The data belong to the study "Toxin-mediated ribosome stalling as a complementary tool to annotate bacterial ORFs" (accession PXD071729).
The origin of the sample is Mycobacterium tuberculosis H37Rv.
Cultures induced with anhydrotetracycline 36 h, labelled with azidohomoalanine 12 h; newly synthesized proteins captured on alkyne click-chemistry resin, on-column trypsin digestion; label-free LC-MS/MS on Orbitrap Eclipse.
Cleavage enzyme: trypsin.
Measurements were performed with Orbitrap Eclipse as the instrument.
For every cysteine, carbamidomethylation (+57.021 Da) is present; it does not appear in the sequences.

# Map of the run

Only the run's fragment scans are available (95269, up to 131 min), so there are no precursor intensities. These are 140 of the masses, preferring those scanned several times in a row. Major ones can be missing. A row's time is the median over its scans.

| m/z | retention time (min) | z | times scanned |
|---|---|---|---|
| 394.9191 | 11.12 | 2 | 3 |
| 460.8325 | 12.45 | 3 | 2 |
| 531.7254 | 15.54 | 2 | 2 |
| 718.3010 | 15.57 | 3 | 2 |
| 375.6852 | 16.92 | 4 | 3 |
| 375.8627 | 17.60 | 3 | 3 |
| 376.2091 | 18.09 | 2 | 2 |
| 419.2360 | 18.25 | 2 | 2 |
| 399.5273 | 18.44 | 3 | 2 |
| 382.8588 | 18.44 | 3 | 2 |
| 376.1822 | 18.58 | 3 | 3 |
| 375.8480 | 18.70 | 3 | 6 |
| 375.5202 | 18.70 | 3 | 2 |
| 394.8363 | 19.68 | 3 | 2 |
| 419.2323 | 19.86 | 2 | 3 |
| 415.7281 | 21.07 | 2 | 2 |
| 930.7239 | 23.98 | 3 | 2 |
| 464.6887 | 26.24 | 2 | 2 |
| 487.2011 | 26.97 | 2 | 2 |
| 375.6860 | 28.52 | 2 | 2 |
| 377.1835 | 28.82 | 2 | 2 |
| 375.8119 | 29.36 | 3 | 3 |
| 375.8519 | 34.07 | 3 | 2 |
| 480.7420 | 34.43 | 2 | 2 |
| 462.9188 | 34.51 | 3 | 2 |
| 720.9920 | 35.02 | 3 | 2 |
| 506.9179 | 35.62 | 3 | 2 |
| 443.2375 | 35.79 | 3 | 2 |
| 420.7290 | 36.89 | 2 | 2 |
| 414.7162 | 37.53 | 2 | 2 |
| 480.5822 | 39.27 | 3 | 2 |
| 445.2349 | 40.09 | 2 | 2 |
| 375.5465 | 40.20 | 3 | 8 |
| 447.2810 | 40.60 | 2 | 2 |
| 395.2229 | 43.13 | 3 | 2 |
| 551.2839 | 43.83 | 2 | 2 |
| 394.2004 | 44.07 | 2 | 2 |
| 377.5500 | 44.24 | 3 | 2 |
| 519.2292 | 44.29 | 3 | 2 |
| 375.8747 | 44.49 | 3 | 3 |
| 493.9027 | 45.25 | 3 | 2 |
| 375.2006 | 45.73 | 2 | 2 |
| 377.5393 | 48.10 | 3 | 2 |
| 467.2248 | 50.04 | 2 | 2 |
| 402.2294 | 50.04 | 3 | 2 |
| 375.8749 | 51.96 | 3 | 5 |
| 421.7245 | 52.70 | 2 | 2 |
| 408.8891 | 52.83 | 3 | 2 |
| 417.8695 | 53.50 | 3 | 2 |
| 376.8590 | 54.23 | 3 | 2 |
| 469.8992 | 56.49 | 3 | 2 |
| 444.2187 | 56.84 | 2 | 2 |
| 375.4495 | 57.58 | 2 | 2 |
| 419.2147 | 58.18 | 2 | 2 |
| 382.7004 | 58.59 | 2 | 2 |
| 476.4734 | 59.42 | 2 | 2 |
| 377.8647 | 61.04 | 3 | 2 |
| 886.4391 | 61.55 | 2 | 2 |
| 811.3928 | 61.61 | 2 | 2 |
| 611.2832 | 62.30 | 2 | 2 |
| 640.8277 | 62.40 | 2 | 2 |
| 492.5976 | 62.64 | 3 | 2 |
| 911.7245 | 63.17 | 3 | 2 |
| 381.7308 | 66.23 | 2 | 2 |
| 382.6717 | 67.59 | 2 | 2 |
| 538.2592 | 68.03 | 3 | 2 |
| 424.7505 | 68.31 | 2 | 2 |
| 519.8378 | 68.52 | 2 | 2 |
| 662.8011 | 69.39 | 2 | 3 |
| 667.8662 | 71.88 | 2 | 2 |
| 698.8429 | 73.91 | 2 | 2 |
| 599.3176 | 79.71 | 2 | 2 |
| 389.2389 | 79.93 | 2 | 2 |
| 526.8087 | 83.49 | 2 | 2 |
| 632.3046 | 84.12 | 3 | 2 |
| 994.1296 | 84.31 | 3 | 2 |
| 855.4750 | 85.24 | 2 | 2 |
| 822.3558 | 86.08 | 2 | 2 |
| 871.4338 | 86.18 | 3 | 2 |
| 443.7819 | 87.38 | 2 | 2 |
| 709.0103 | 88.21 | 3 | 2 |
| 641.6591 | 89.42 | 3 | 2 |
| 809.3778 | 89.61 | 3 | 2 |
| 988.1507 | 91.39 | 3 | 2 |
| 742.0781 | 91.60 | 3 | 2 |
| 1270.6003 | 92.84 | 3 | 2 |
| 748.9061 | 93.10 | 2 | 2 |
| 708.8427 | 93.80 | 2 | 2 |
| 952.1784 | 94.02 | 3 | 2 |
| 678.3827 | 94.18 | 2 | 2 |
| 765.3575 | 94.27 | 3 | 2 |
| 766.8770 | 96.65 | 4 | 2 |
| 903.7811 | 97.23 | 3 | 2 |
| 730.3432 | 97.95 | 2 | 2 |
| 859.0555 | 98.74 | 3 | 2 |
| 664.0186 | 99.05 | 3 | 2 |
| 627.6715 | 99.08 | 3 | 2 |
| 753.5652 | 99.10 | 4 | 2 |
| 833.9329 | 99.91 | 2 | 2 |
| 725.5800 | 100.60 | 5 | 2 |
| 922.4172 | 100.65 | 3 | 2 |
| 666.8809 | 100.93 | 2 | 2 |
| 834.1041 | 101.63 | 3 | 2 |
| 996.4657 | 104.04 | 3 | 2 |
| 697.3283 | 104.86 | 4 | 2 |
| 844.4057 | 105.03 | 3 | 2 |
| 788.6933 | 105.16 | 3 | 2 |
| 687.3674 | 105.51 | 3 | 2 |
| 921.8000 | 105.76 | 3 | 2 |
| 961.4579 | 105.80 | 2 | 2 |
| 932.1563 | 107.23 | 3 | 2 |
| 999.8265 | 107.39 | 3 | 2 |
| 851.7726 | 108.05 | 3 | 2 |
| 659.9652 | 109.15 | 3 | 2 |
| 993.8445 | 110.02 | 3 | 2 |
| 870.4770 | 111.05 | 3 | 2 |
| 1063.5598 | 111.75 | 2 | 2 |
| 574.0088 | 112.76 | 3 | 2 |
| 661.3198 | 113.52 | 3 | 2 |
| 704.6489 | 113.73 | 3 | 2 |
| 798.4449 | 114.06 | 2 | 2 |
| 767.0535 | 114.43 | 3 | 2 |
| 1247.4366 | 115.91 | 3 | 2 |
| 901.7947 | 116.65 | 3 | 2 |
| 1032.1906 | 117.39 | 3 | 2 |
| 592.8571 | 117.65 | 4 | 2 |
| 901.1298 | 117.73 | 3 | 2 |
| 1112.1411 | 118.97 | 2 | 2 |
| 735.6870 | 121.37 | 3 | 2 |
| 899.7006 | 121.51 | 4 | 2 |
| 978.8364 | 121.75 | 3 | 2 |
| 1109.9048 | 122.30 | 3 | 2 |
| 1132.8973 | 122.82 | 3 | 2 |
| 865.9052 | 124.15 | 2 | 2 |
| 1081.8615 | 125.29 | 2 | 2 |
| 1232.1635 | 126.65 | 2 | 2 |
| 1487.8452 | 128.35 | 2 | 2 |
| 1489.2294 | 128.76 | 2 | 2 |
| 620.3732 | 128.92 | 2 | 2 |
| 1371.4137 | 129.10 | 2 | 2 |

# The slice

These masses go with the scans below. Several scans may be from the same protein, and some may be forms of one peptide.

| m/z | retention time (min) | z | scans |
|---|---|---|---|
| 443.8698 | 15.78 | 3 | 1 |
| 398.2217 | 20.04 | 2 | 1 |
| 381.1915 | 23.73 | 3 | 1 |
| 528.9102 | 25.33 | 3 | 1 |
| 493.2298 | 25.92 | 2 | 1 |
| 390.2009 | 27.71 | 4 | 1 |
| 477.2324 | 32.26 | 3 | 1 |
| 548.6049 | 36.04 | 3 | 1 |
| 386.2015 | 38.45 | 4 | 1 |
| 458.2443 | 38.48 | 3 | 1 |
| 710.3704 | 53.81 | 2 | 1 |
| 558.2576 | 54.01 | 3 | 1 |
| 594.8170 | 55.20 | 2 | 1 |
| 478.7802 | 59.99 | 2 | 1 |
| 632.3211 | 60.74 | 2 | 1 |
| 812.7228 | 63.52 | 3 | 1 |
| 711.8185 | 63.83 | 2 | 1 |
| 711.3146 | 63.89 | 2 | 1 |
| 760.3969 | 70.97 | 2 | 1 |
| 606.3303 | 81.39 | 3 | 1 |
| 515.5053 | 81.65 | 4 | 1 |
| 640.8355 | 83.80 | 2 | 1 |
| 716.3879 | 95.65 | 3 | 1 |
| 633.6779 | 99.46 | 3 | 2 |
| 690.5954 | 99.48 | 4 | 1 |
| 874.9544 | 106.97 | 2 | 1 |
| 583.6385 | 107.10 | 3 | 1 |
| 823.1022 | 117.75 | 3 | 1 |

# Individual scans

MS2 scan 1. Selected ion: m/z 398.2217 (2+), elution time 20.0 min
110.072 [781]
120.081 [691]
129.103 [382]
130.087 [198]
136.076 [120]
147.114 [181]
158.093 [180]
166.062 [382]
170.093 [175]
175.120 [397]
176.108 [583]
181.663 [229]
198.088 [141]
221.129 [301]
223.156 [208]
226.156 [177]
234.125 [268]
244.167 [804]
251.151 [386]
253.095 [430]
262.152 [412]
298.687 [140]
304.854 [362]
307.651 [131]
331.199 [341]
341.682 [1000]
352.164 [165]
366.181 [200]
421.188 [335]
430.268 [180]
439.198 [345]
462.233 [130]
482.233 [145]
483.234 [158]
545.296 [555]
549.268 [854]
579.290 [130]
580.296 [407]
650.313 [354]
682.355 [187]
Explained peaks:
m/z 147.114: y1 +K
m/z 244.167: y2 +P
m/z 331.199: y3 +S
m/z 430.268: y4 +V
m/z 545.296: y5 +D
m/z 682.355: y6 +H
m/z 341.682: y6²⁺
m/z 251.151: b2 +IH
m/z 366.181: b3 +D
m/z 129.103: y1-H2O
m/z 130.087: y1-NH3
m/z 226.156: y2-H2O
m/z 223.156: a2
m/z 352.164: int(HDV)
m/z 439.198: int(HDVS)
m/z 110.072: imm(H)
Putative IDs:
#1 IHDVSPK, 99%
From: Chorismate pyruvate-lyase (Rv2949c, P9WIC5)

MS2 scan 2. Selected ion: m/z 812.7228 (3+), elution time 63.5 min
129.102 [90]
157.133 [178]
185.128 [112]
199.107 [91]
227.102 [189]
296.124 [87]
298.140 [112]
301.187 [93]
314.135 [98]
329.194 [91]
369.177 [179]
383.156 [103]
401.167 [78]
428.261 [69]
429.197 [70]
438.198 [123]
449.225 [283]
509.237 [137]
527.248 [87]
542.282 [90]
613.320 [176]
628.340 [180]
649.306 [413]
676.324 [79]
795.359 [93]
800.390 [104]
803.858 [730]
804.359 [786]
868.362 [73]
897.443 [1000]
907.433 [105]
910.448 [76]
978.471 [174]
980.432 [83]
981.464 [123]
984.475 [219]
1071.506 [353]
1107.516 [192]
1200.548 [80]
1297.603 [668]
Explained peaks: -
Putative IDs: no peptide assigned

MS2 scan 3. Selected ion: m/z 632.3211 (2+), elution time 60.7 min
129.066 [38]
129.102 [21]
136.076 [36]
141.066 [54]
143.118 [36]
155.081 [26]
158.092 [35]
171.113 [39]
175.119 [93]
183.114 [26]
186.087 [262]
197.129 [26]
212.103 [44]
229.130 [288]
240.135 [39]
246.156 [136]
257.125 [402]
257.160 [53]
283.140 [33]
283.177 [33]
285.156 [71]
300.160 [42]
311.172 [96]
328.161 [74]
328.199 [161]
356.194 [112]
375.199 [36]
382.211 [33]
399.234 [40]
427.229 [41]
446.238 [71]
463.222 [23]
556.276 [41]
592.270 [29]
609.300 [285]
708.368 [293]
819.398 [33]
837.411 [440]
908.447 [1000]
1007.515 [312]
Explained peaks:
m/z 175.119: y1 +R
m/z 246.156: y2 +A
m/z 375.199: y3 +E
m/z 446.238: y4 +A
m/z 609.300: y5 +Y
m/z 708.368: y6 +V
m/z 837.411: y7 +E
m/z 908.447: y8 +A
m/z 1007.515: y9 +V
m/z 129.066: b2 +AG
m/z 186.087: b3 +G
m/z 257.125: b4 +A
m/z 356.194: b5 +V
m/z 427.229: b6 +A
m/z 556.276: b7 +E
m/z 229.130: y2-NH3
m/z 592.270: y5-NH3
m/z 819.398: y7-H2O
m/z 158.092: a3
m/z 328.199: a5
m/z 399.234: a6
m/z 143.118: int(AV-CO)
m/z 171.113: int(AV)
m/z 285.156: int(GGAV)
m/z 463.222: int(AEVY)
m/z 136.076: imm(Y)
Putative IDs:
#1 AGGAVAEVYAEAR, 99%
From: Alkyl hydroperoxide reductase Rv2159c (Rv2159c, O06218)

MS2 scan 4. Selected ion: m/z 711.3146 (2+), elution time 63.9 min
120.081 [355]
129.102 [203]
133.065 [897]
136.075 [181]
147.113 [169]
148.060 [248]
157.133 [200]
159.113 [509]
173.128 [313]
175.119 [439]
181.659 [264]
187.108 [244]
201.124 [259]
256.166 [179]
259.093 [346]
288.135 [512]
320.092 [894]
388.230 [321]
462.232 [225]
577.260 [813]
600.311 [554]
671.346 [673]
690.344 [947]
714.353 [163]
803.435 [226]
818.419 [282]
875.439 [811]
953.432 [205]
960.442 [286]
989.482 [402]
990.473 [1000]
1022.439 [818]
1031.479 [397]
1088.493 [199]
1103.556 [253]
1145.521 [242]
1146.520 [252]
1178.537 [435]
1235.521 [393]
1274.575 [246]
Explained peaks:
m/z 148.060: y1 +E
m/z 1235.521: y11
m/z 187.108: b2 +SV
m/z 960.442: b8
m/z 1031.479: b9 +A
m/z 1088.493: b10 +G
m/z 1145.521: b11 +G
m/z 1274.575: b12 +E
m/z 259.093: y2-H2O
m/z 159.113: a2
m/z 1146.520: b11 13C
Putative IDs:
#1 SVDELREMAGGEE, 99%
From: Antitoxin RelJ (relJ, P9WF25)

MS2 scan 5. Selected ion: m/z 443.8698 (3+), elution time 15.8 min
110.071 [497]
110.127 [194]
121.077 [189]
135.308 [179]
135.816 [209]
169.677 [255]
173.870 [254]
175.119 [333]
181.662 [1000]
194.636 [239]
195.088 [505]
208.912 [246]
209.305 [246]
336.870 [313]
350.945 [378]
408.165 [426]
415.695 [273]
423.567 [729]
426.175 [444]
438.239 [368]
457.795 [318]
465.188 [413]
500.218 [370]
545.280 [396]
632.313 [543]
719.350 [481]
Explained peaks:
m/z 545.280: y5
m/z 632.313: y6 +S
m/z 719.350: y7 +S
m/z 195.088: b2 +HG
m/z 426.175: b5 +SGS
m/z 415.695: y8-NH3²⁺
m/z 408.165: b5-H2O
m/z 465.188: b6-H2O
m/z 110.071: imm(H)
Putative IDs:
#1 HGSGSGQSSGFGHK, 90%
From: Hornerin (HRNR, Q86YZ3, Homo sapiens), a common contaminant

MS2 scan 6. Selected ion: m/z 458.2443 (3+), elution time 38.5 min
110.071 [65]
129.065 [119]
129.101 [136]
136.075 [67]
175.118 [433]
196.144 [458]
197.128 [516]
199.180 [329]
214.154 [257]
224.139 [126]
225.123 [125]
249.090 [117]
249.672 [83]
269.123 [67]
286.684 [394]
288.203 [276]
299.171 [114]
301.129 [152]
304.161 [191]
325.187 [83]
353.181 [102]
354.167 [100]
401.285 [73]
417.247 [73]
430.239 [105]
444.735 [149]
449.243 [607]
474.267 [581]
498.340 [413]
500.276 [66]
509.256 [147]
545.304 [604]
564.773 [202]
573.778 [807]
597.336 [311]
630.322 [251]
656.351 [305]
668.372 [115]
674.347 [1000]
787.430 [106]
Explained peaks:
m/z 175.118: y1 +R
m/z 286.684: y4²⁺ +LRQ
m/z 444.735: y7²⁺ +NSD
m/z 509.256: y8²⁺ +E
m/z 573.778: y9²⁺ +E
m/z 630.322: y10²⁺ +I
m/z 564.773: y9-H2O²⁺
m/z 199.180: a2
Putative IDs:
#1 LIEENSDLRQR, 99%
From: Cell wall synthesis protein Wag31 (wag31, P9WMU1)
Likely also present: QIEAGIER/2 at m/z 458.25, with y2 304.161, y3 417.247, y4 474.267, y5 545.304, y6 674.347, y7 787.430

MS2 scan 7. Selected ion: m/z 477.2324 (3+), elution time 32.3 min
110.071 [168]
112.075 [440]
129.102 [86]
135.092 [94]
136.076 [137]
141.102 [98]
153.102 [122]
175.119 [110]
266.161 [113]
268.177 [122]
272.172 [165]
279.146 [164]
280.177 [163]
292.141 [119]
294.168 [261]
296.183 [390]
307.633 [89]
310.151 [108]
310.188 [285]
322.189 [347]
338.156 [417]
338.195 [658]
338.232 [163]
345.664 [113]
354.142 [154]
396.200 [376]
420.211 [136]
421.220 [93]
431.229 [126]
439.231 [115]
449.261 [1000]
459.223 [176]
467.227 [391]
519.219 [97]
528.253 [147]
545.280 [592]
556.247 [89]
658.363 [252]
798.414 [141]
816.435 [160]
Explained peaks:
m/z 175.119: y1 +R
m/z 545.280: y4 +NQQ
m/z 658.363: y5 +I
m/z 816.435: y7 +GT
m/z 354.142: b3 +HSE
m/z 467.227: b4 +I
m/z 307.633: b5²⁺ +M[Oxidation]
m/z 528.253: y4-NH3
m/z 798.414: y7-H2O
m/z 439.231: a4
m/z 110.071: imm(H)
Putative IDs:
#1 HSEIM[Oxidation]GTINQQR, 99%
From: Cell wall synthesis protein Wag31 (wag31, P9WMU1)

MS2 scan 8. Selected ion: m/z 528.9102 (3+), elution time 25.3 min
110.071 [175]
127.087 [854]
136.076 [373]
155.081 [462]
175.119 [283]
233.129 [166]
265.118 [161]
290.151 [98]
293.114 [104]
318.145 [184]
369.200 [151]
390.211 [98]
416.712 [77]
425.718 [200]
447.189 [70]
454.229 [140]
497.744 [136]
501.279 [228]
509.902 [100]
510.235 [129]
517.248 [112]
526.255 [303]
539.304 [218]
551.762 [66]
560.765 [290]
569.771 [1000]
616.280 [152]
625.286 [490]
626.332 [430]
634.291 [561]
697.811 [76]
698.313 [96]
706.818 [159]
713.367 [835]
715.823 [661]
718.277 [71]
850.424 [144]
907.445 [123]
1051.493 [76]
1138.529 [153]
Explained peaks:
m/z 175.119: y1 +R
m/z 369.200: y3 +GH
m/z 539.304: y5 +GL
m/z 626.332: y6 +S
m/z 713.367: y7 +S
m/z 850.424: y8 +H
m/z 425.718: y8²⁺
m/z 907.445: y9 +G
m/z 454.229: y9²⁺
m/z 497.744: y10²⁺ +S
m/z 1051.493: y11 +G
m/z 526.255: y11²⁺
m/z 1138.529: y12 +S
m/z 569.771: y12²⁺
m/z 634.291: y13²⁺ +E
m/z 715.823: y14²⁺ +Y
m/z 509.902: y15³⁺ +P
m/z 155.081: b2 +GP
m/z 318.145: b3 +Y
m/z 447.189: b4 +E
m/z 233.129: y4-NH3²⁺
m/z 416.712: y8-H2O²⁺
m/z 517.248: y11-H2O²⁺
m/z 560.765: y12-H2O²⁺
m/z 625.286: y13-H2O²⁺
m/z 706.818: y14-H2O²⁺
m/z 127.087: a2
m/z 290.151: a3
m/z 265.118: int(YE-CO)
m/z 293.114: int(YE)
m/z 110.071: imm(H)
m/z 136.076: imm(Y)
m/z 510.235: y15³⁺ 13C
Putative IDs:
#1 GPYESGSGHSSGLGHR, 99%
From: Hornerin (HRNR, Q86YZ3, Homo sapiens), a common contaminant

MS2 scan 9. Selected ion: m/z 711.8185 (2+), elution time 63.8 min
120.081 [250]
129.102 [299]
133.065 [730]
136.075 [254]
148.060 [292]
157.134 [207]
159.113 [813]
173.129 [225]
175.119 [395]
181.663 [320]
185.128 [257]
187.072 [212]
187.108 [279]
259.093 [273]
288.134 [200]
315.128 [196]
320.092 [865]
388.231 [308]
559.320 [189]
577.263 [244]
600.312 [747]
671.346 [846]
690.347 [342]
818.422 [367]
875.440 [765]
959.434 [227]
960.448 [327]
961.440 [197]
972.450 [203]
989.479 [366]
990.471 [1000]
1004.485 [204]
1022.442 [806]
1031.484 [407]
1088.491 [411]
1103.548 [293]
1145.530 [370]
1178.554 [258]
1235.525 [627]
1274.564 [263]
Explained peaks:
m/z 148.060: y1 +E
m/z 1235.525: y11
m/z 187.108: b2 +SV
m/z 960.448: b8
m/z 1031.484: b9 +A
m/z 1145.530: b11 +GG
m/z 1274.564: b12 +E
m/z 259.093: y2-H2O
m/z 159.113: a2
Putative IDs:
#1 SVDELREMAGGEE picked at isotope +1, 99%
From: Antitoxin RelJ (relJ, P9WF25)

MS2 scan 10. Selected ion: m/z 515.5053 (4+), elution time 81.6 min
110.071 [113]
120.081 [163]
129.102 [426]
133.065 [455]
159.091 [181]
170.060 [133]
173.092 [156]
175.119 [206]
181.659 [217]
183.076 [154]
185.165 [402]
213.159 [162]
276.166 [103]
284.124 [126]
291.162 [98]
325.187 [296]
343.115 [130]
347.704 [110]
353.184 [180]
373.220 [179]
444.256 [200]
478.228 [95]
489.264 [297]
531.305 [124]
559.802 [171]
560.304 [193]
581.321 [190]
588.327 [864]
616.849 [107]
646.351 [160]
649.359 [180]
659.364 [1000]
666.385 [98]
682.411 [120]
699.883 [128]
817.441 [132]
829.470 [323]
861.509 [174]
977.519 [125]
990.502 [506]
Explained peaks:
m/z 175.119: y1 +R
m/z 276.166: y2 +T
m/z 373.220: y3 +P
m/z 444.256: y4 +A
m/z 581.321: y5 +H
m/z 291.162: y5²⁺
m/z 347.704: y6²⁺ +L
m/z 977.519: y9 +PAD
m/z 489.264: y9²⁺
m/z 110.071: imm(H)
m/z 159.091: imm(W)
Putative IDs:
#1 WTNEHTAELPADLHAPTR, 90%
From: Alkyl hydroperoxide reductase Rv2159c (Rv2159c, O06218)
Likely also present: EAGLAGGWLR/2 at m/z 515.28, with y4 531.305, y5 588.327, y6 659.364, y8 829.470

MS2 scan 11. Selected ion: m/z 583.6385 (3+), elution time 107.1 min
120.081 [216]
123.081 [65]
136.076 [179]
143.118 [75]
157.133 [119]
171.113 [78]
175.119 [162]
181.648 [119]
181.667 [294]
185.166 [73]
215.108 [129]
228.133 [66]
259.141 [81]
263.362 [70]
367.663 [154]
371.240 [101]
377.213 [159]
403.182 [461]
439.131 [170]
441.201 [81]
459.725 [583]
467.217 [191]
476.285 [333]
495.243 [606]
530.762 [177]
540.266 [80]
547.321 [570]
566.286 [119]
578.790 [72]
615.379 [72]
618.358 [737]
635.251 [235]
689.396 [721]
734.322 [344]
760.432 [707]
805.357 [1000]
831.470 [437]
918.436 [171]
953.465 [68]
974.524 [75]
Explained peaks:
m/z 175.119: y1 +R
m/z 377.213: y3 +TT
m/z 476.285: y4 +V
m/z 547.321: y5 +A
m/z 618.358: y6 +A
m/z 689.396: y7 +A
m/z 760.432: y8 +A
m/z 831.470: y9 +A
m/z 439.131: b3 +CYD
m/z 635.251: b5 +PV
m/z 734.322: b6 +V
m/z 805.357: b7 +A
m/z 918.436: b8 +L
m/z 259.141: y2-NH3
m/z 143.118: int(VA-CO)
m/z 171.113: int(VA)
m/z 136.076: imm(Y)
Putative IDs:
#1 CYDPVVALAAAAAVTTR, 99%
From: Conserved protein (Rv2161c, O06216)

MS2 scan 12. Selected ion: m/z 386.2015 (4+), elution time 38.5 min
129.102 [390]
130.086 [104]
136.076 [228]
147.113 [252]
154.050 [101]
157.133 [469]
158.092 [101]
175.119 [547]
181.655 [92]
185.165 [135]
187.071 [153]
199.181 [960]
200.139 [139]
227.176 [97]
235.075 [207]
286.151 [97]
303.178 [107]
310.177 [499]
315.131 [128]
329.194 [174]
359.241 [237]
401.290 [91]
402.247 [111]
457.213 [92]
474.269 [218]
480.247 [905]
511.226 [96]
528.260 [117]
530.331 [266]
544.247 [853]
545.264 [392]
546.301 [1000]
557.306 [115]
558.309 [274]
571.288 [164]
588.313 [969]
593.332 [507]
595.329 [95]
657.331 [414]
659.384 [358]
Explained peaks:
m/z 175.119: y1 +R
m/z 303.178: y2 +Q
m/z 595.329: b5
m/z 158.092: y1-NH3
m/z 286.151: y2-NH3
m/z 528.260: y4-NH3
Putative IDs:
#1 KHSEIMGTINQQR, 90%
From: Cell wall synthesis protein Wag31 (wag31, P9WMU1)

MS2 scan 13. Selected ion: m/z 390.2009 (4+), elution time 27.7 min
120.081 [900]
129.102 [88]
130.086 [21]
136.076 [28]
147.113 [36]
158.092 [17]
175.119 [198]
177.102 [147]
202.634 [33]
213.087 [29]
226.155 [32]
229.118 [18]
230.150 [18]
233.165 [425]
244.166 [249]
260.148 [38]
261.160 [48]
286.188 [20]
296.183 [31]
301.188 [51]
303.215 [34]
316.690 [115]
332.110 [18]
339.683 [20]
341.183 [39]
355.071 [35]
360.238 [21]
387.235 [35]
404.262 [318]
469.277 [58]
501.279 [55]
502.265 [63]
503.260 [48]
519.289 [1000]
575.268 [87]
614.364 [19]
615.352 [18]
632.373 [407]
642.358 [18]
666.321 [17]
Explained peaks:
m/z 175.119: y1 +R
m/z 177.102: b3²⁺ +KHS
m/z 158.092: y1-NH3
Putative IDs:
#1 KHSEIM[Oxidation]GTINQQR, 40%
From: Cell wall synthesis protein Wag31 (wag31, P9WMU1), if the peptide is right

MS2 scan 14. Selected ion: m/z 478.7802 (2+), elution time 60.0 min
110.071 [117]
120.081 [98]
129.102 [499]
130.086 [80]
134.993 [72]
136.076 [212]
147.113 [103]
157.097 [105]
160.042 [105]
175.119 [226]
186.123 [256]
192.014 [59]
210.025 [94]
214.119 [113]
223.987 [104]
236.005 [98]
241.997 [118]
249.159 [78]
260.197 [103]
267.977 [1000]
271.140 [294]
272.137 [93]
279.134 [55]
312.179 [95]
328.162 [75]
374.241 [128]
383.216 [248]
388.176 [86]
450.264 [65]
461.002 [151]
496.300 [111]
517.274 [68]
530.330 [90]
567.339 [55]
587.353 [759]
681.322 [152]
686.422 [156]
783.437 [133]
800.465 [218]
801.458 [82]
Explained peaks:
m/z 147.113: y1 +K
m/z 260.197: y2 +L
m/z 374.241: y3 +N
m/z 530.330: y5 +GV
m/z 587.353: y6 +G
m/z 686.422: y7 +V
m/z 800.465: y8 +N
m/z 450.264: y9²⁺ +V
m/z 157.097: b2 +GV
m/z 271.140: b3 +N
m/z 130.086: y1-NH3
m/z 783.437: y8-NH3
m/z 129.102: a2
m/z 186.123: int(VN-CO)
m/z 214.119: int(VN)
m/z 328.162: int(NVGG)
Putative IDs:
#1 GVNVGGVNLK, 99%
From: DUF1697 domain-containing protein (Rv1154c, O06552)

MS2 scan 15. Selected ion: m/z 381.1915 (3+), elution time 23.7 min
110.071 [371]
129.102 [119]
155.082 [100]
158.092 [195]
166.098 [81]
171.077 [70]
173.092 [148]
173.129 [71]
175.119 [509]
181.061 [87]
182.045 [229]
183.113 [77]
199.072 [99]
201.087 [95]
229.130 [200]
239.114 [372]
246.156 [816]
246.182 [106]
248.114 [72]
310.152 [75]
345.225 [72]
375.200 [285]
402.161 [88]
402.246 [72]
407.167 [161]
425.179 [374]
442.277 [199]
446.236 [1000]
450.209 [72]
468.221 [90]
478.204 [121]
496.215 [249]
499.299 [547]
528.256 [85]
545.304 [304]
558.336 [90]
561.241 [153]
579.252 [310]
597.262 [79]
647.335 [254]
Explained peaks:
m/z 175.119: y1 +R
m/z 246.156: y2 +A
m/z 375.200: y3 +E
m/z 446.236: y4 +A
m/z 545.304: y5 +V
m/z 239.114: b2 +HT
m/z 310.152: b3 +A
m/z 425.179: b4 +D
m/z 496.215: b5 +A
m/z 597.262: b6 +T
m/z 158.092: y1-NH3
m/z 229.130: y2-NH3
m/z 407.167: b4-H2O
m/z 478.204: b5-H2O
m/z 579.252: b6-H2O
m/z 468.221: a5
m/z 155.082: int(TA-H2O)
m/z 173.092: int(TA)
m/z 201.087: int(AE)
m/z 110.071: imm(H)
Putative IDs:
#1 HTADATVAEAR, 99%
From: Cell wall synthesis protein Wag31 (wag31, P9WMU1)

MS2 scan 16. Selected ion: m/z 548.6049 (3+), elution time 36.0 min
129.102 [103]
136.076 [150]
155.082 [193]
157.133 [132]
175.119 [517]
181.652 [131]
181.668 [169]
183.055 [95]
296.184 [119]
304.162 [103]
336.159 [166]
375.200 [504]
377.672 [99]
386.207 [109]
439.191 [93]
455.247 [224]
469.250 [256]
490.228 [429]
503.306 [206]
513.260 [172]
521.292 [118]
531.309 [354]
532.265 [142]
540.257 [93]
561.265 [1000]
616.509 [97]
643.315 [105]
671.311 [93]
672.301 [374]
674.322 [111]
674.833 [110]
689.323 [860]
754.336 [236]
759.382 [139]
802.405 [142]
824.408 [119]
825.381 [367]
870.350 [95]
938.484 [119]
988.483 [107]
Explained peaks:
m/z 175.119: y1 +R
m/z 304.162: y2 +E
m/z 375.200: y3 +A
m/z 490.228: y4 +D
m/z 561.265: y5 +A
m/z 689.323: y6 +Q
m/z 802.405: y7 +L
m/z 988.483: y9 +DA
m/z 671.311: y6-H2O
m/z 672.301: y6-NH3
m/z 336.159: y6-H2O²⁺
m/z 439.191: b4-H2O
m/z 754.336: b7-NH3
m/z 377.672: b7-NH3²⁺
m/z 825.381: b8-NH3
m/z 386.207: int(QEK)
Putative IDs:
#1 QAQEKADALQADAER, 99%
From: Cell wall synthesis protein Wag31 (wag31, P9WMU1)

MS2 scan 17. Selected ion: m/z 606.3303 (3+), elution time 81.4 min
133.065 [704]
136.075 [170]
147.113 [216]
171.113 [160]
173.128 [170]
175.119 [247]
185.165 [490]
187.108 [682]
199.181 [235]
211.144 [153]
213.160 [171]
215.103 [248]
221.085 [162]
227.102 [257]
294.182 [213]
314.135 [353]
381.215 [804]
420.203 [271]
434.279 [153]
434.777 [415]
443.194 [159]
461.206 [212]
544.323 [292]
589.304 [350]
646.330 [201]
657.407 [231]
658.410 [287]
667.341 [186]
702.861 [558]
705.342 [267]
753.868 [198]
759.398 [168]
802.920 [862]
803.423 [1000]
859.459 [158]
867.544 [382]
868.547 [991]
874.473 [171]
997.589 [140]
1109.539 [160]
Explained peaks:
m/z 147.113: y1 +K
m/z 667.341: y12²⁺
m/z 702.861: y13²⁺ +A
m/z 759.398: y14²⁺ +L
m/z 802.920: y15²⁺ +S
m/z 859.459: y16²⁺ +L
m/z 213.160: b2 +VL
m/z 185.165: a2
m/z 803.423: y15²⁺ 13C
Putative IDs:
#1 VLSLAQDTADRLTNTAK, 90%
From: Cell wall synthesis protein Wag31 (wag31, P9WMU1)

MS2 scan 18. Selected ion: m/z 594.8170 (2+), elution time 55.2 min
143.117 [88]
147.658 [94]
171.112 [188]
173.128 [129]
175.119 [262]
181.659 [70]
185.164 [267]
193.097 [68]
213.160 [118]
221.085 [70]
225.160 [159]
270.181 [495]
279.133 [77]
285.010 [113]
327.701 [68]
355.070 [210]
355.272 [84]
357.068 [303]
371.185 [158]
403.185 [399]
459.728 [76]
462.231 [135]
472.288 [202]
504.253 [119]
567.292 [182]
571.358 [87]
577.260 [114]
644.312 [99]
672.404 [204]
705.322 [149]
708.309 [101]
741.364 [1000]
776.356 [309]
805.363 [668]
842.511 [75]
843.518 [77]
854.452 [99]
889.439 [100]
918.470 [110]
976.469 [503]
Explained peaks:
m/z 175.119: y1 +R
m/z 462.231: y4 +TAD
m/z 577.260: y5 +D
m/z 705.322: y6 +Q
m/z 776.356: y7 +A
m/z 889.439: y8 +L
m/z 976.469: y9 +S
m/z 213.160: b2 +VL
m/z 185.164: a2
Putative IDs:
#1 VLSLAQDTADR, 99%
From: Cell wall synthesis protein Wag31 (wag31, P9WMU1)
Likely also present: LGVLPGM[Oxidation]GGSQR/2 at m/z 594.31, with b2 171.112, b3 270.181, y5 504.253, y7 708.309, y8 805.363

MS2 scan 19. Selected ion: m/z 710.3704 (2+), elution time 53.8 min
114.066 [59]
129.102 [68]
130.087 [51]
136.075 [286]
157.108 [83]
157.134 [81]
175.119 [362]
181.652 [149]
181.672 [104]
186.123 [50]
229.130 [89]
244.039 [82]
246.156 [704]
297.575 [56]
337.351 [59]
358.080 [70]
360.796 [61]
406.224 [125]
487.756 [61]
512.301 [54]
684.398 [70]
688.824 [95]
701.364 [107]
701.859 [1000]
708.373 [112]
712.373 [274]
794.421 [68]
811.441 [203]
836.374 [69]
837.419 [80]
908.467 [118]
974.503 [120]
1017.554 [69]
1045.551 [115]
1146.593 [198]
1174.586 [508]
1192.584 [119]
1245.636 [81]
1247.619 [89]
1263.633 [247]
Relative to scan 3, this peptide measures about 156.10 Da heavier. Shared peaks include scan 3's y1, y2, y6 and y7. Moved by the same mass: scan 3's b7 to 712.373 (b8 here).
Explained peaks:
m/z 175.119: y1 +R
m/z 246.156: y2 +A
m/z 708.373: y6
m/z 837.419: y7 +E
m/z 1192.584: y12
m/z 1263.633: y13 +A
m/z 712.373: b8
m/z 811.441: b9 +V
m/z 406.224: b9²⁺
m/z 974.503: b10 +Y
m/z 487.756: b10²⁺
m/z 1045.551: b11 +A
m/z 1174.586: b12 +E
m/z 157.108: y1-H2O
m/z 229.130: y2-NH3
m/z 794.421: b9-NH3
m/z 1146.593: a12
m/z 701.364: p-H2O²⁺
m/z 701.859: p-NH3²⁺
m/z 136.075: imm(Y)
Putative IDs:
#1 RAGGAVAEVYAEAR, 99%
From: Alkyl hydroperoxide reductase Rv2159c (Rv2159c, O06218)

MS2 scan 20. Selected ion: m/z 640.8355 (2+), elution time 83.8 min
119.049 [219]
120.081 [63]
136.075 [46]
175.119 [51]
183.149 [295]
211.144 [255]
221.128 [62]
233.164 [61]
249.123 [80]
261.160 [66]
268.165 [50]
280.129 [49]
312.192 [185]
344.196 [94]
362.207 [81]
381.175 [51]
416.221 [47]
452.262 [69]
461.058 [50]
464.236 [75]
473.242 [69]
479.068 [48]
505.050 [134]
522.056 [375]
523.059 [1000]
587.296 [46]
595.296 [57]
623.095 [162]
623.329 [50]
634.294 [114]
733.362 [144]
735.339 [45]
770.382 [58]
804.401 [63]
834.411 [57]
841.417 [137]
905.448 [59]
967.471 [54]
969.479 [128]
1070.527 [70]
Explained peaks:
m/z 587.296: y5
m/z 969.479: y9
m/z 1070.527: y10 +T
m/z 211.144: b2 +PL
m/z 312.192: b3 +T
m/z 416.221: b8²⁺
m/z 473.242: b9²⁺ +N
m/z 464.236: b9-H2O²⁺
m/z 183.149: a2
m/z 634.294: int(PADVHN)
m/z 120.081: imm(F)
Putative IDs:
#1 PLTPADVHNVAF, 80%
From: Cell wall synthesis protein Wag31 (wag31, P9WMU1), if the peptide is right

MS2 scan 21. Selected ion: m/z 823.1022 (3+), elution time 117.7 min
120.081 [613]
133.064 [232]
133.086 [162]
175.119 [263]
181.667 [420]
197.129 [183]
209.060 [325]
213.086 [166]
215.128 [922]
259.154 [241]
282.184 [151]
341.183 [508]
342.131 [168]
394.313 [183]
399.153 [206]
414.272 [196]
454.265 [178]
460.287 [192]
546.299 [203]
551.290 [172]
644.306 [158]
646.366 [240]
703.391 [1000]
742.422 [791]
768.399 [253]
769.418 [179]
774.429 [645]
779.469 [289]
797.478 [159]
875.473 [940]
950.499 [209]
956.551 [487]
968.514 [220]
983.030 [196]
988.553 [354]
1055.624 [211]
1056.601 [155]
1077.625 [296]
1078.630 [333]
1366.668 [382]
Explained peaks:
m/z 175.119: y1 +R
m/z 460.287: y4 +ATL
m/z 646.366: y5 +W
m/z 703.391: y6 +G
m/z 774.429: y7 +A
m/z 875.473: y8 +T
m/z 988.553: y9 +L
m/z 768.399: b7
m/z 968.514: b9 +LS
m/z 1366.668: b13
m/z 950.499: b9-H2O
m/z 282.184: int(PLA)
m/z 342.131: int(PDE)
m/z 399.153: int(PDEG)
Putative IDs:
#1 LPEPLAM[Oxidation]LSPDEGLLTAGWATLR, 90%
From: Alkyl hydroperoxide reductase Rv2159c (Rv2159c, O06218)

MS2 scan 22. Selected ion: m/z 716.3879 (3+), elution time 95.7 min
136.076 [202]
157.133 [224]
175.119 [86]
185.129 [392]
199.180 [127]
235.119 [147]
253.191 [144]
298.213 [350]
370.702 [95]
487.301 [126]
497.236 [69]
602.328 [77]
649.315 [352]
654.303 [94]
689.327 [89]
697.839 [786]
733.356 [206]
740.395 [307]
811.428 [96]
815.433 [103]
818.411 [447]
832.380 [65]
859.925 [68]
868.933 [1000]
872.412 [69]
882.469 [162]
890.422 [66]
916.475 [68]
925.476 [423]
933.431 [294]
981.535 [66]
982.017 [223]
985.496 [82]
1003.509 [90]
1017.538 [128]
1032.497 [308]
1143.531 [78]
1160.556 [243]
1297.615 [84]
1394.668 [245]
Explained peaks:
m/z 175.119: y1 +R
m/z 487.301: y5
m/z 602.328: y6 +D
m/z 832.380: y8 +DD
m/z 933.431: y9 +T
m/z 1032.497: y10 +V
m/z 1160.556: y11 +Q
m/z 1297.615: y12 +H
m/z 649.315: y12²⁺
m/z 1394.668: y13 +P
m/z 697.839: y13²⁺
m/z 733.356: y14²⁺ +A
m/z 818.411: y16²⁺ +GL
m/z 868.933: y17²⁺ +T
m/z 925.476: y18²⁺ +L
m/z 982.017: y19²⁺ +L
m/z 1017.538: y20²⁺ +A
m/z 185.129: b2 +LA
m/z 298.213: b3 +L
m/z 1143.531: y11-NH3
m/z 689.327: y13-NH3²⁺
m/z 859.925: y17-H2O²⁺
m/z 916.475: y18-H2O²⁺
m/z 157.133: a2
m/z 235.119: int(PH)
Putative IDs:
#1 LALLTGLAPHQVTDDDVAAAR, 99%
From: Alkyl hydroperoxide reductase Rv2159c (Rv2159c, O06218)

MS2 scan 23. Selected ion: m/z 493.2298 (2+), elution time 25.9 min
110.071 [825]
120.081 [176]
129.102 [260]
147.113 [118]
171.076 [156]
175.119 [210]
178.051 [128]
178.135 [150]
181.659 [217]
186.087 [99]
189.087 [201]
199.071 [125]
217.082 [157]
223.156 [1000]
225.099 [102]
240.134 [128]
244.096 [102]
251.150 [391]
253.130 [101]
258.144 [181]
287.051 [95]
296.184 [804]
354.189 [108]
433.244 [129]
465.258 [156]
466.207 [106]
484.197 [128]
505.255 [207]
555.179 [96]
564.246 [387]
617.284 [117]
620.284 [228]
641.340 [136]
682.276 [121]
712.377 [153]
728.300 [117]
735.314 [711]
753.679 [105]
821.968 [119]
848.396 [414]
Explained peaks:
m/z 175.119: y1 +R
m/z 505.255: y4 +VAC
m/z 253.130: y4²⁺
m/z 620.284: y5 +D
m/z 735.314: y6 +D
m/z 848.396: y7 +I
m/z 251.150: b2 +HI
m/z 223.156: a2
m/z 110.071: imm(H)
Putative IDs:
#1 HIDDVACR, 99%
From: Probable antibiotic-resistance protein (Rv2303c, Q50662)

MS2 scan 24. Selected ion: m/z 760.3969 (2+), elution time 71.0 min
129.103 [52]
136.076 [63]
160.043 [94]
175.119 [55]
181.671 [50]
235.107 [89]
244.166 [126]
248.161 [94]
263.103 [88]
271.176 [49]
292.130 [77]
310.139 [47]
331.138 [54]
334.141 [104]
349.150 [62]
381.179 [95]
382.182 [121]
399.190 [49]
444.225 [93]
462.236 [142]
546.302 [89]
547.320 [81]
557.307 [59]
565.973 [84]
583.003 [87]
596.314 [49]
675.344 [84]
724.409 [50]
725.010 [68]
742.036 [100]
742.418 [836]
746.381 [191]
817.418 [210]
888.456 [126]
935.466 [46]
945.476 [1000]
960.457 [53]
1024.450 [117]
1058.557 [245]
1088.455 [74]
Explained peaks:
m/z 175.119: y1 +R
m/z 546.302: y5
m/z 675.344: y6 +E
m/z 746.381: y7 +A
m/z 817.418: y8 +A
m/z 888.456: y9 +A
m/z 945.476: y10 +G
m/z 1058.557: y11 +I
m/z 462.236: b4
m/z 444.225: b4-H2O
m/z 557.307: b5-H2O
m/z 244.166: a3
m/z 292.130: int(TW[Trp->Kynurenin])
m/z 331.138: int(GTW[Trp->Kynurenin]-H2O)
m/z 349.150: int(GTW[Trp->Kynurenin])
Putative IDs:
#1 IGTW[Trp->Kynurenin]IGAAAEGQVSR, 85%
From: Alkyl hydroperoxide reductase Rv2159c (Rv2159c, O06218)

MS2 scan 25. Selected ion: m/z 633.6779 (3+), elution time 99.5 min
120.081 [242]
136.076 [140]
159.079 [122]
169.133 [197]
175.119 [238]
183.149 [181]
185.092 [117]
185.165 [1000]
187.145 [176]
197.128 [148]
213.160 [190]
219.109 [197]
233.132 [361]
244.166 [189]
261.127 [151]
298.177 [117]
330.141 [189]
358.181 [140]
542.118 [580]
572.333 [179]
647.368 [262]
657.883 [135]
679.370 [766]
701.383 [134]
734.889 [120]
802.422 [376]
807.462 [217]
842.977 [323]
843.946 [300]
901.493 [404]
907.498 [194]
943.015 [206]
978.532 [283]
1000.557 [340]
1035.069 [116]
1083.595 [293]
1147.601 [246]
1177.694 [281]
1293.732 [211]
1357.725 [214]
Explained peaks:
m/z 175.119: y1 +R
m/z 572.333: y4 +HFL
m/z 701.383: y5 +E
m/z 802.422: y6 +T
m/z 901.493: y7 +V
m/z 1000.557: y8 +V
m/z 1147.601: y9 +M[Oxidation]
m/z 1357.725: y11 +PI
m/z 679.370: y11²⁺
m/z 843.946: y15²⁺
m/z 213.160: b2 +VI
m/z 1083.595: y9-CH4SO
m/z 1293.732: y11-CH4SO
m/z 647.368: y11-CH4SO²⁺
m/z 734.889: y12-NH3²⁺
m/z 185.165: a2
m/z 233.132: int(IM[Oxidation]-CO)
m/z 261.127: int(IM[Oxidation])
m/z 330.141: int(SGGQ)
m/z 358.181: int(PIM[Oxidation])
m/z 120.081: imm(F)
Putative IDs:
#1 VISGGQPIM[Oxidation]VVTEHFLR, 99%
From: Chorismate pyruvate-lyase (Rv2949c, P9WIC5)

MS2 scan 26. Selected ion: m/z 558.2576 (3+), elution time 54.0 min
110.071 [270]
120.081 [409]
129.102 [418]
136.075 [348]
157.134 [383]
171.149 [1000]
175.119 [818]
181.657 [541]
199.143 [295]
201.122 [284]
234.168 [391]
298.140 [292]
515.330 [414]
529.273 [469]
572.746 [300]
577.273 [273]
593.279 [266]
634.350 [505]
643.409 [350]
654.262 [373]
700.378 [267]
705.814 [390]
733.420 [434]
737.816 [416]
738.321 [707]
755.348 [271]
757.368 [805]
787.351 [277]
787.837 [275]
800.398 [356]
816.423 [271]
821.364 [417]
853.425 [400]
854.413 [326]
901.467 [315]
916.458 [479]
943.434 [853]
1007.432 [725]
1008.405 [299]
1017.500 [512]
Explained peaks:
m/z 175.119: y1 +R
m/z 577.273: y5
m/z 821.364: y7 +PM[Oxidation]
m/z 1007.432: y9 +GE
m/z 572.746: y10²⁺ +H
m/z 737.816: y13²⁺ +GSW
m/z 787.351: y14²⁺ +V
m/z 199.143: b2 +VV
m/z 529.273: b5 +GSW
m/z 757.368: y7-CH4SO
m/z 943.434: y9-CH4SO
m/z 705.814: y13-CH4SO²⁺
m/z 755.348: y14-CH4SO²⁺
m/z 171.149: a2
m/z 110.071: imm(H)
m/z 738.321: y13²⁺ 13C
Putative IDs:
#1 VVGSWHGEPM[Oxidation]PMSSR, 55%
#2 VVGSWHGEPMPM[Oxidation]SSR, 40%
From: Alkyl hydroperoxide reductase Rv2159c (Rv2159c, O06218)

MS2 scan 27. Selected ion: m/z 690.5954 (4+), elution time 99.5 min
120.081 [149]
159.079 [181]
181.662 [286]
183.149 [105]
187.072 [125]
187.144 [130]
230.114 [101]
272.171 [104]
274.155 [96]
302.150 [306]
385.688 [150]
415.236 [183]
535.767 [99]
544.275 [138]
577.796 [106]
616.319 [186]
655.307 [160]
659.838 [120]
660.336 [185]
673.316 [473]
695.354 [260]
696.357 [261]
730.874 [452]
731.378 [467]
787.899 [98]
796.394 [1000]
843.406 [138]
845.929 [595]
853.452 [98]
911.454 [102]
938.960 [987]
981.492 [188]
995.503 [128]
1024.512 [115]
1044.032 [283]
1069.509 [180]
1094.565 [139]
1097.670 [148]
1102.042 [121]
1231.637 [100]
Explained peaks:
m/z 981.492: y8
m/z 1094.565: y9 +I
m/z 1231.637: y10 +H
m/z 616.319: y10²⁺
m/z 659.838: y11²⁺ +S
m/z 695.354: y12²⁺ +A
m/z 730.874: y13²⁺ +A
m/z 796.394: y14²⁺ +M
m/z 845.929: y15²⁺ +V
m/z 938.960: y17²⁺ +GE
m/z 995.503: y18²⁺ +L
m/z 1044.032: y19²⁺ +P
m/z 696.357: y19³⁺
m/z 673.316: b6
m/z 1069.509: b10
m/z 655.307: b6-H2O
m/z 187.144: a2
m/z 187.072: int(GE)
m/z 230.114: int(TQ)
m/z 120.081: imm(F)
m/z 660.336: y11²⁺ 13C
m/z 731.378: y13²⁺ 13C
Putative IDs:
#1 LTQTNDPLGEVMAASHIETFKEEAK, 90%
From: Chorismate pyruvate-lyase (Rv2949c, P9WIC5)

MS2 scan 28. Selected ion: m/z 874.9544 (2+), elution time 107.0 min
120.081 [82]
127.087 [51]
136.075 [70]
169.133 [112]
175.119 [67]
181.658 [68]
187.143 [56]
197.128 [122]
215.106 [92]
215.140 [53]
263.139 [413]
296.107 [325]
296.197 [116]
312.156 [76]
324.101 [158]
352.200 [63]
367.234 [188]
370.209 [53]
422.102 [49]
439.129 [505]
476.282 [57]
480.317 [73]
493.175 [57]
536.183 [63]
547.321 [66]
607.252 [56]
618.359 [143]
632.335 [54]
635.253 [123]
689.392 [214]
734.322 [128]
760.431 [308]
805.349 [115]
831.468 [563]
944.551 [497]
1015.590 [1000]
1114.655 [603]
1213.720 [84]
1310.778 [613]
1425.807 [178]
The same neutral mass as scan 11, in a different charge state and at about the same time. Shared peaks include scan 11's b7, y1, y4, y5, y6, y7, y8 and y9.
Explained peaks:
m/z 175.119: y1 +R
m/z 476.282: y4 +VTT
m/z 547.321: y5 +A
m/z 618.359: y6 +A
m/z 689.392: y7 +A
m/z 760.431: y8 +A
m/z 831.468: y9 +A
m/z 944.551: y10 +L
m/z 1015.590: y11 +A
m/z 1114.655: y12 +V
m/z 1213.720: y13 +V
m/z 1310.778: y14 +P
m/z 1425.807: y15 +D
m/z 324.101: b2 +CY
m/z 439.129: b3 +D
m/z 536.183: b4 +P
m/z 635.253: b5 +V
m/z 734.322: b6 +V
m/z 805.349: b7 +A
m/z 296.107: a2
m/z 607.252: a5
m/z 169.133: int(PV-CO)
m/z 197.128: int(PV)
m/z 296.197: int(PVV)
m/z 312.156: int(DPV)
m/z 367.234: int(PVVA)
m/z 480.317: int(PVVAL)
m/z 136.075: imm(Y)
Putative IDs:
#1 CYDPVVALAAAAAVTTR, 99%
From: Conserved protein (Rv2161c, O06216)

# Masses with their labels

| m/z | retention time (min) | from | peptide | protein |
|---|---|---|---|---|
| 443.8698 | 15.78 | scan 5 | HGSGSGQSSGFGHK | HRNR of Homo sapiens, a contaminant |
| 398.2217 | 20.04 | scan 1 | IHDVSPK | Rv2949c |
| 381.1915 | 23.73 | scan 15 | HTADATVAEAR | wag31 |
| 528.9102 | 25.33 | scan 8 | GPYESGSGHSSGLGHR | HRNR of Homo sapiens, a contaminant |
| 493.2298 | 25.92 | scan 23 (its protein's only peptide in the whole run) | HIDDVACR | Probable antibiotic-resistance protein (Q50662) (rests on one peptide) |
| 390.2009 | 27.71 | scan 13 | KHSEIM[Oxidation]GTINQQR (only a guess) | wag31, if the peptide is right |
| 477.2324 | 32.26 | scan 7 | HSEIM[Oxidation]GTINQQR | wag31 |
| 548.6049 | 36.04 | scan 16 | QAQEKADALQADAER | wag31 |
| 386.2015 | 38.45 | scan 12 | KHSEIMGTINQQR | wag31 |
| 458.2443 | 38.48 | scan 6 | LIEENSDLRQR | wag31 |
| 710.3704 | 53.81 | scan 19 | RAGGAVAEVYAEAR | Rv2159c |
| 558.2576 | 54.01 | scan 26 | VVGSWHGEPM[Oxidation]PMSSR (site uncertain) | Rv2159c |
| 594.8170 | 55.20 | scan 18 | VLSLAQDTADR | wag31 |
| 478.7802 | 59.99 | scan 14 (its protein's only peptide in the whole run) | GVNVGGVNLK | DUF1697 domain-containing protein (O06552) (rests on one peptide) |
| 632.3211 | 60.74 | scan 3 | AGGAVAEVYAEAR | Rv2159c |
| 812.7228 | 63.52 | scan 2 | not assigned | - |
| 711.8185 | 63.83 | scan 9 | SVDELREMAGGEE picked at isotope +1 | relJ |
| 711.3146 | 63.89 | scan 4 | SVDELREMAGGEE | relJ |
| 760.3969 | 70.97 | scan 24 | IGTW[Trp->Kynurenin]IGAAAEGQVSR | Rv2159c |
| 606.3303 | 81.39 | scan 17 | VLSLAQDTADRLTNTAK | wag31 |
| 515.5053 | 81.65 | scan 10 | WTNEHTAELPADLHAPTR | Rv2159c |
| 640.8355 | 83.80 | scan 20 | PLTPADVHNVAF (uncertain) | wag31, if the peptide is right |
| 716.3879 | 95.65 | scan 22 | LALLTGLAPHQVTDDDVAAAR | Rv2159c |
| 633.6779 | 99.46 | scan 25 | VISGGQPIM[Oxidation]VVTEHFLR | Rv2949c |
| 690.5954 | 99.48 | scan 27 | LTQTNDPLGEVMAASHIETFKEEAK | Rv2949c |
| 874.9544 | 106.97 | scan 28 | CYDPVVALAAAAAVTTR | Conserved protein (O06216) |
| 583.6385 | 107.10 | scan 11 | CYDPVVALAAAAAVTTR | Conserved protein (O06216) |
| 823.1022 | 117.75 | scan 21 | LPEPLAM[Oxidation]LSPDEGLLTAGWATLR | Rv2159c |

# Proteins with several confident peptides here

- Scans 1, 25 and 27: 3 peptides of Chorismate pyruvate-lyase (Rv2949c, P9WIC5). These scans cover residues 49-55, 106-130 and 159-175 of its 199 residues.
- Scans 3, 10, 19, 21, 22, 24 and 26: 7 peptides of Alkyl hydroperoxide reductase Rv2159c (Rv2159c, O06218). These scans cover residues 14-27, 33-55, 248-301 and 325-339 of its 344 residues.
- Scans 5 and 8: 2 peptides of Hornerin (HRNR, Q86YZ3, Homo sapiens), a common contaminant. These scans cover residues 922-935 and 1038-1053 of its 2850 residues.
- Scans 6, 7, 12, 15, 16, 17 and 18: 7 peptides of Cell wall synthesis protein Wag31 (wag31, P9WMU1). These scans cover residues 42-52, 106-122, 145-155 and 175-202 of its 260 residues. Scans 13 and 20 may belong here too.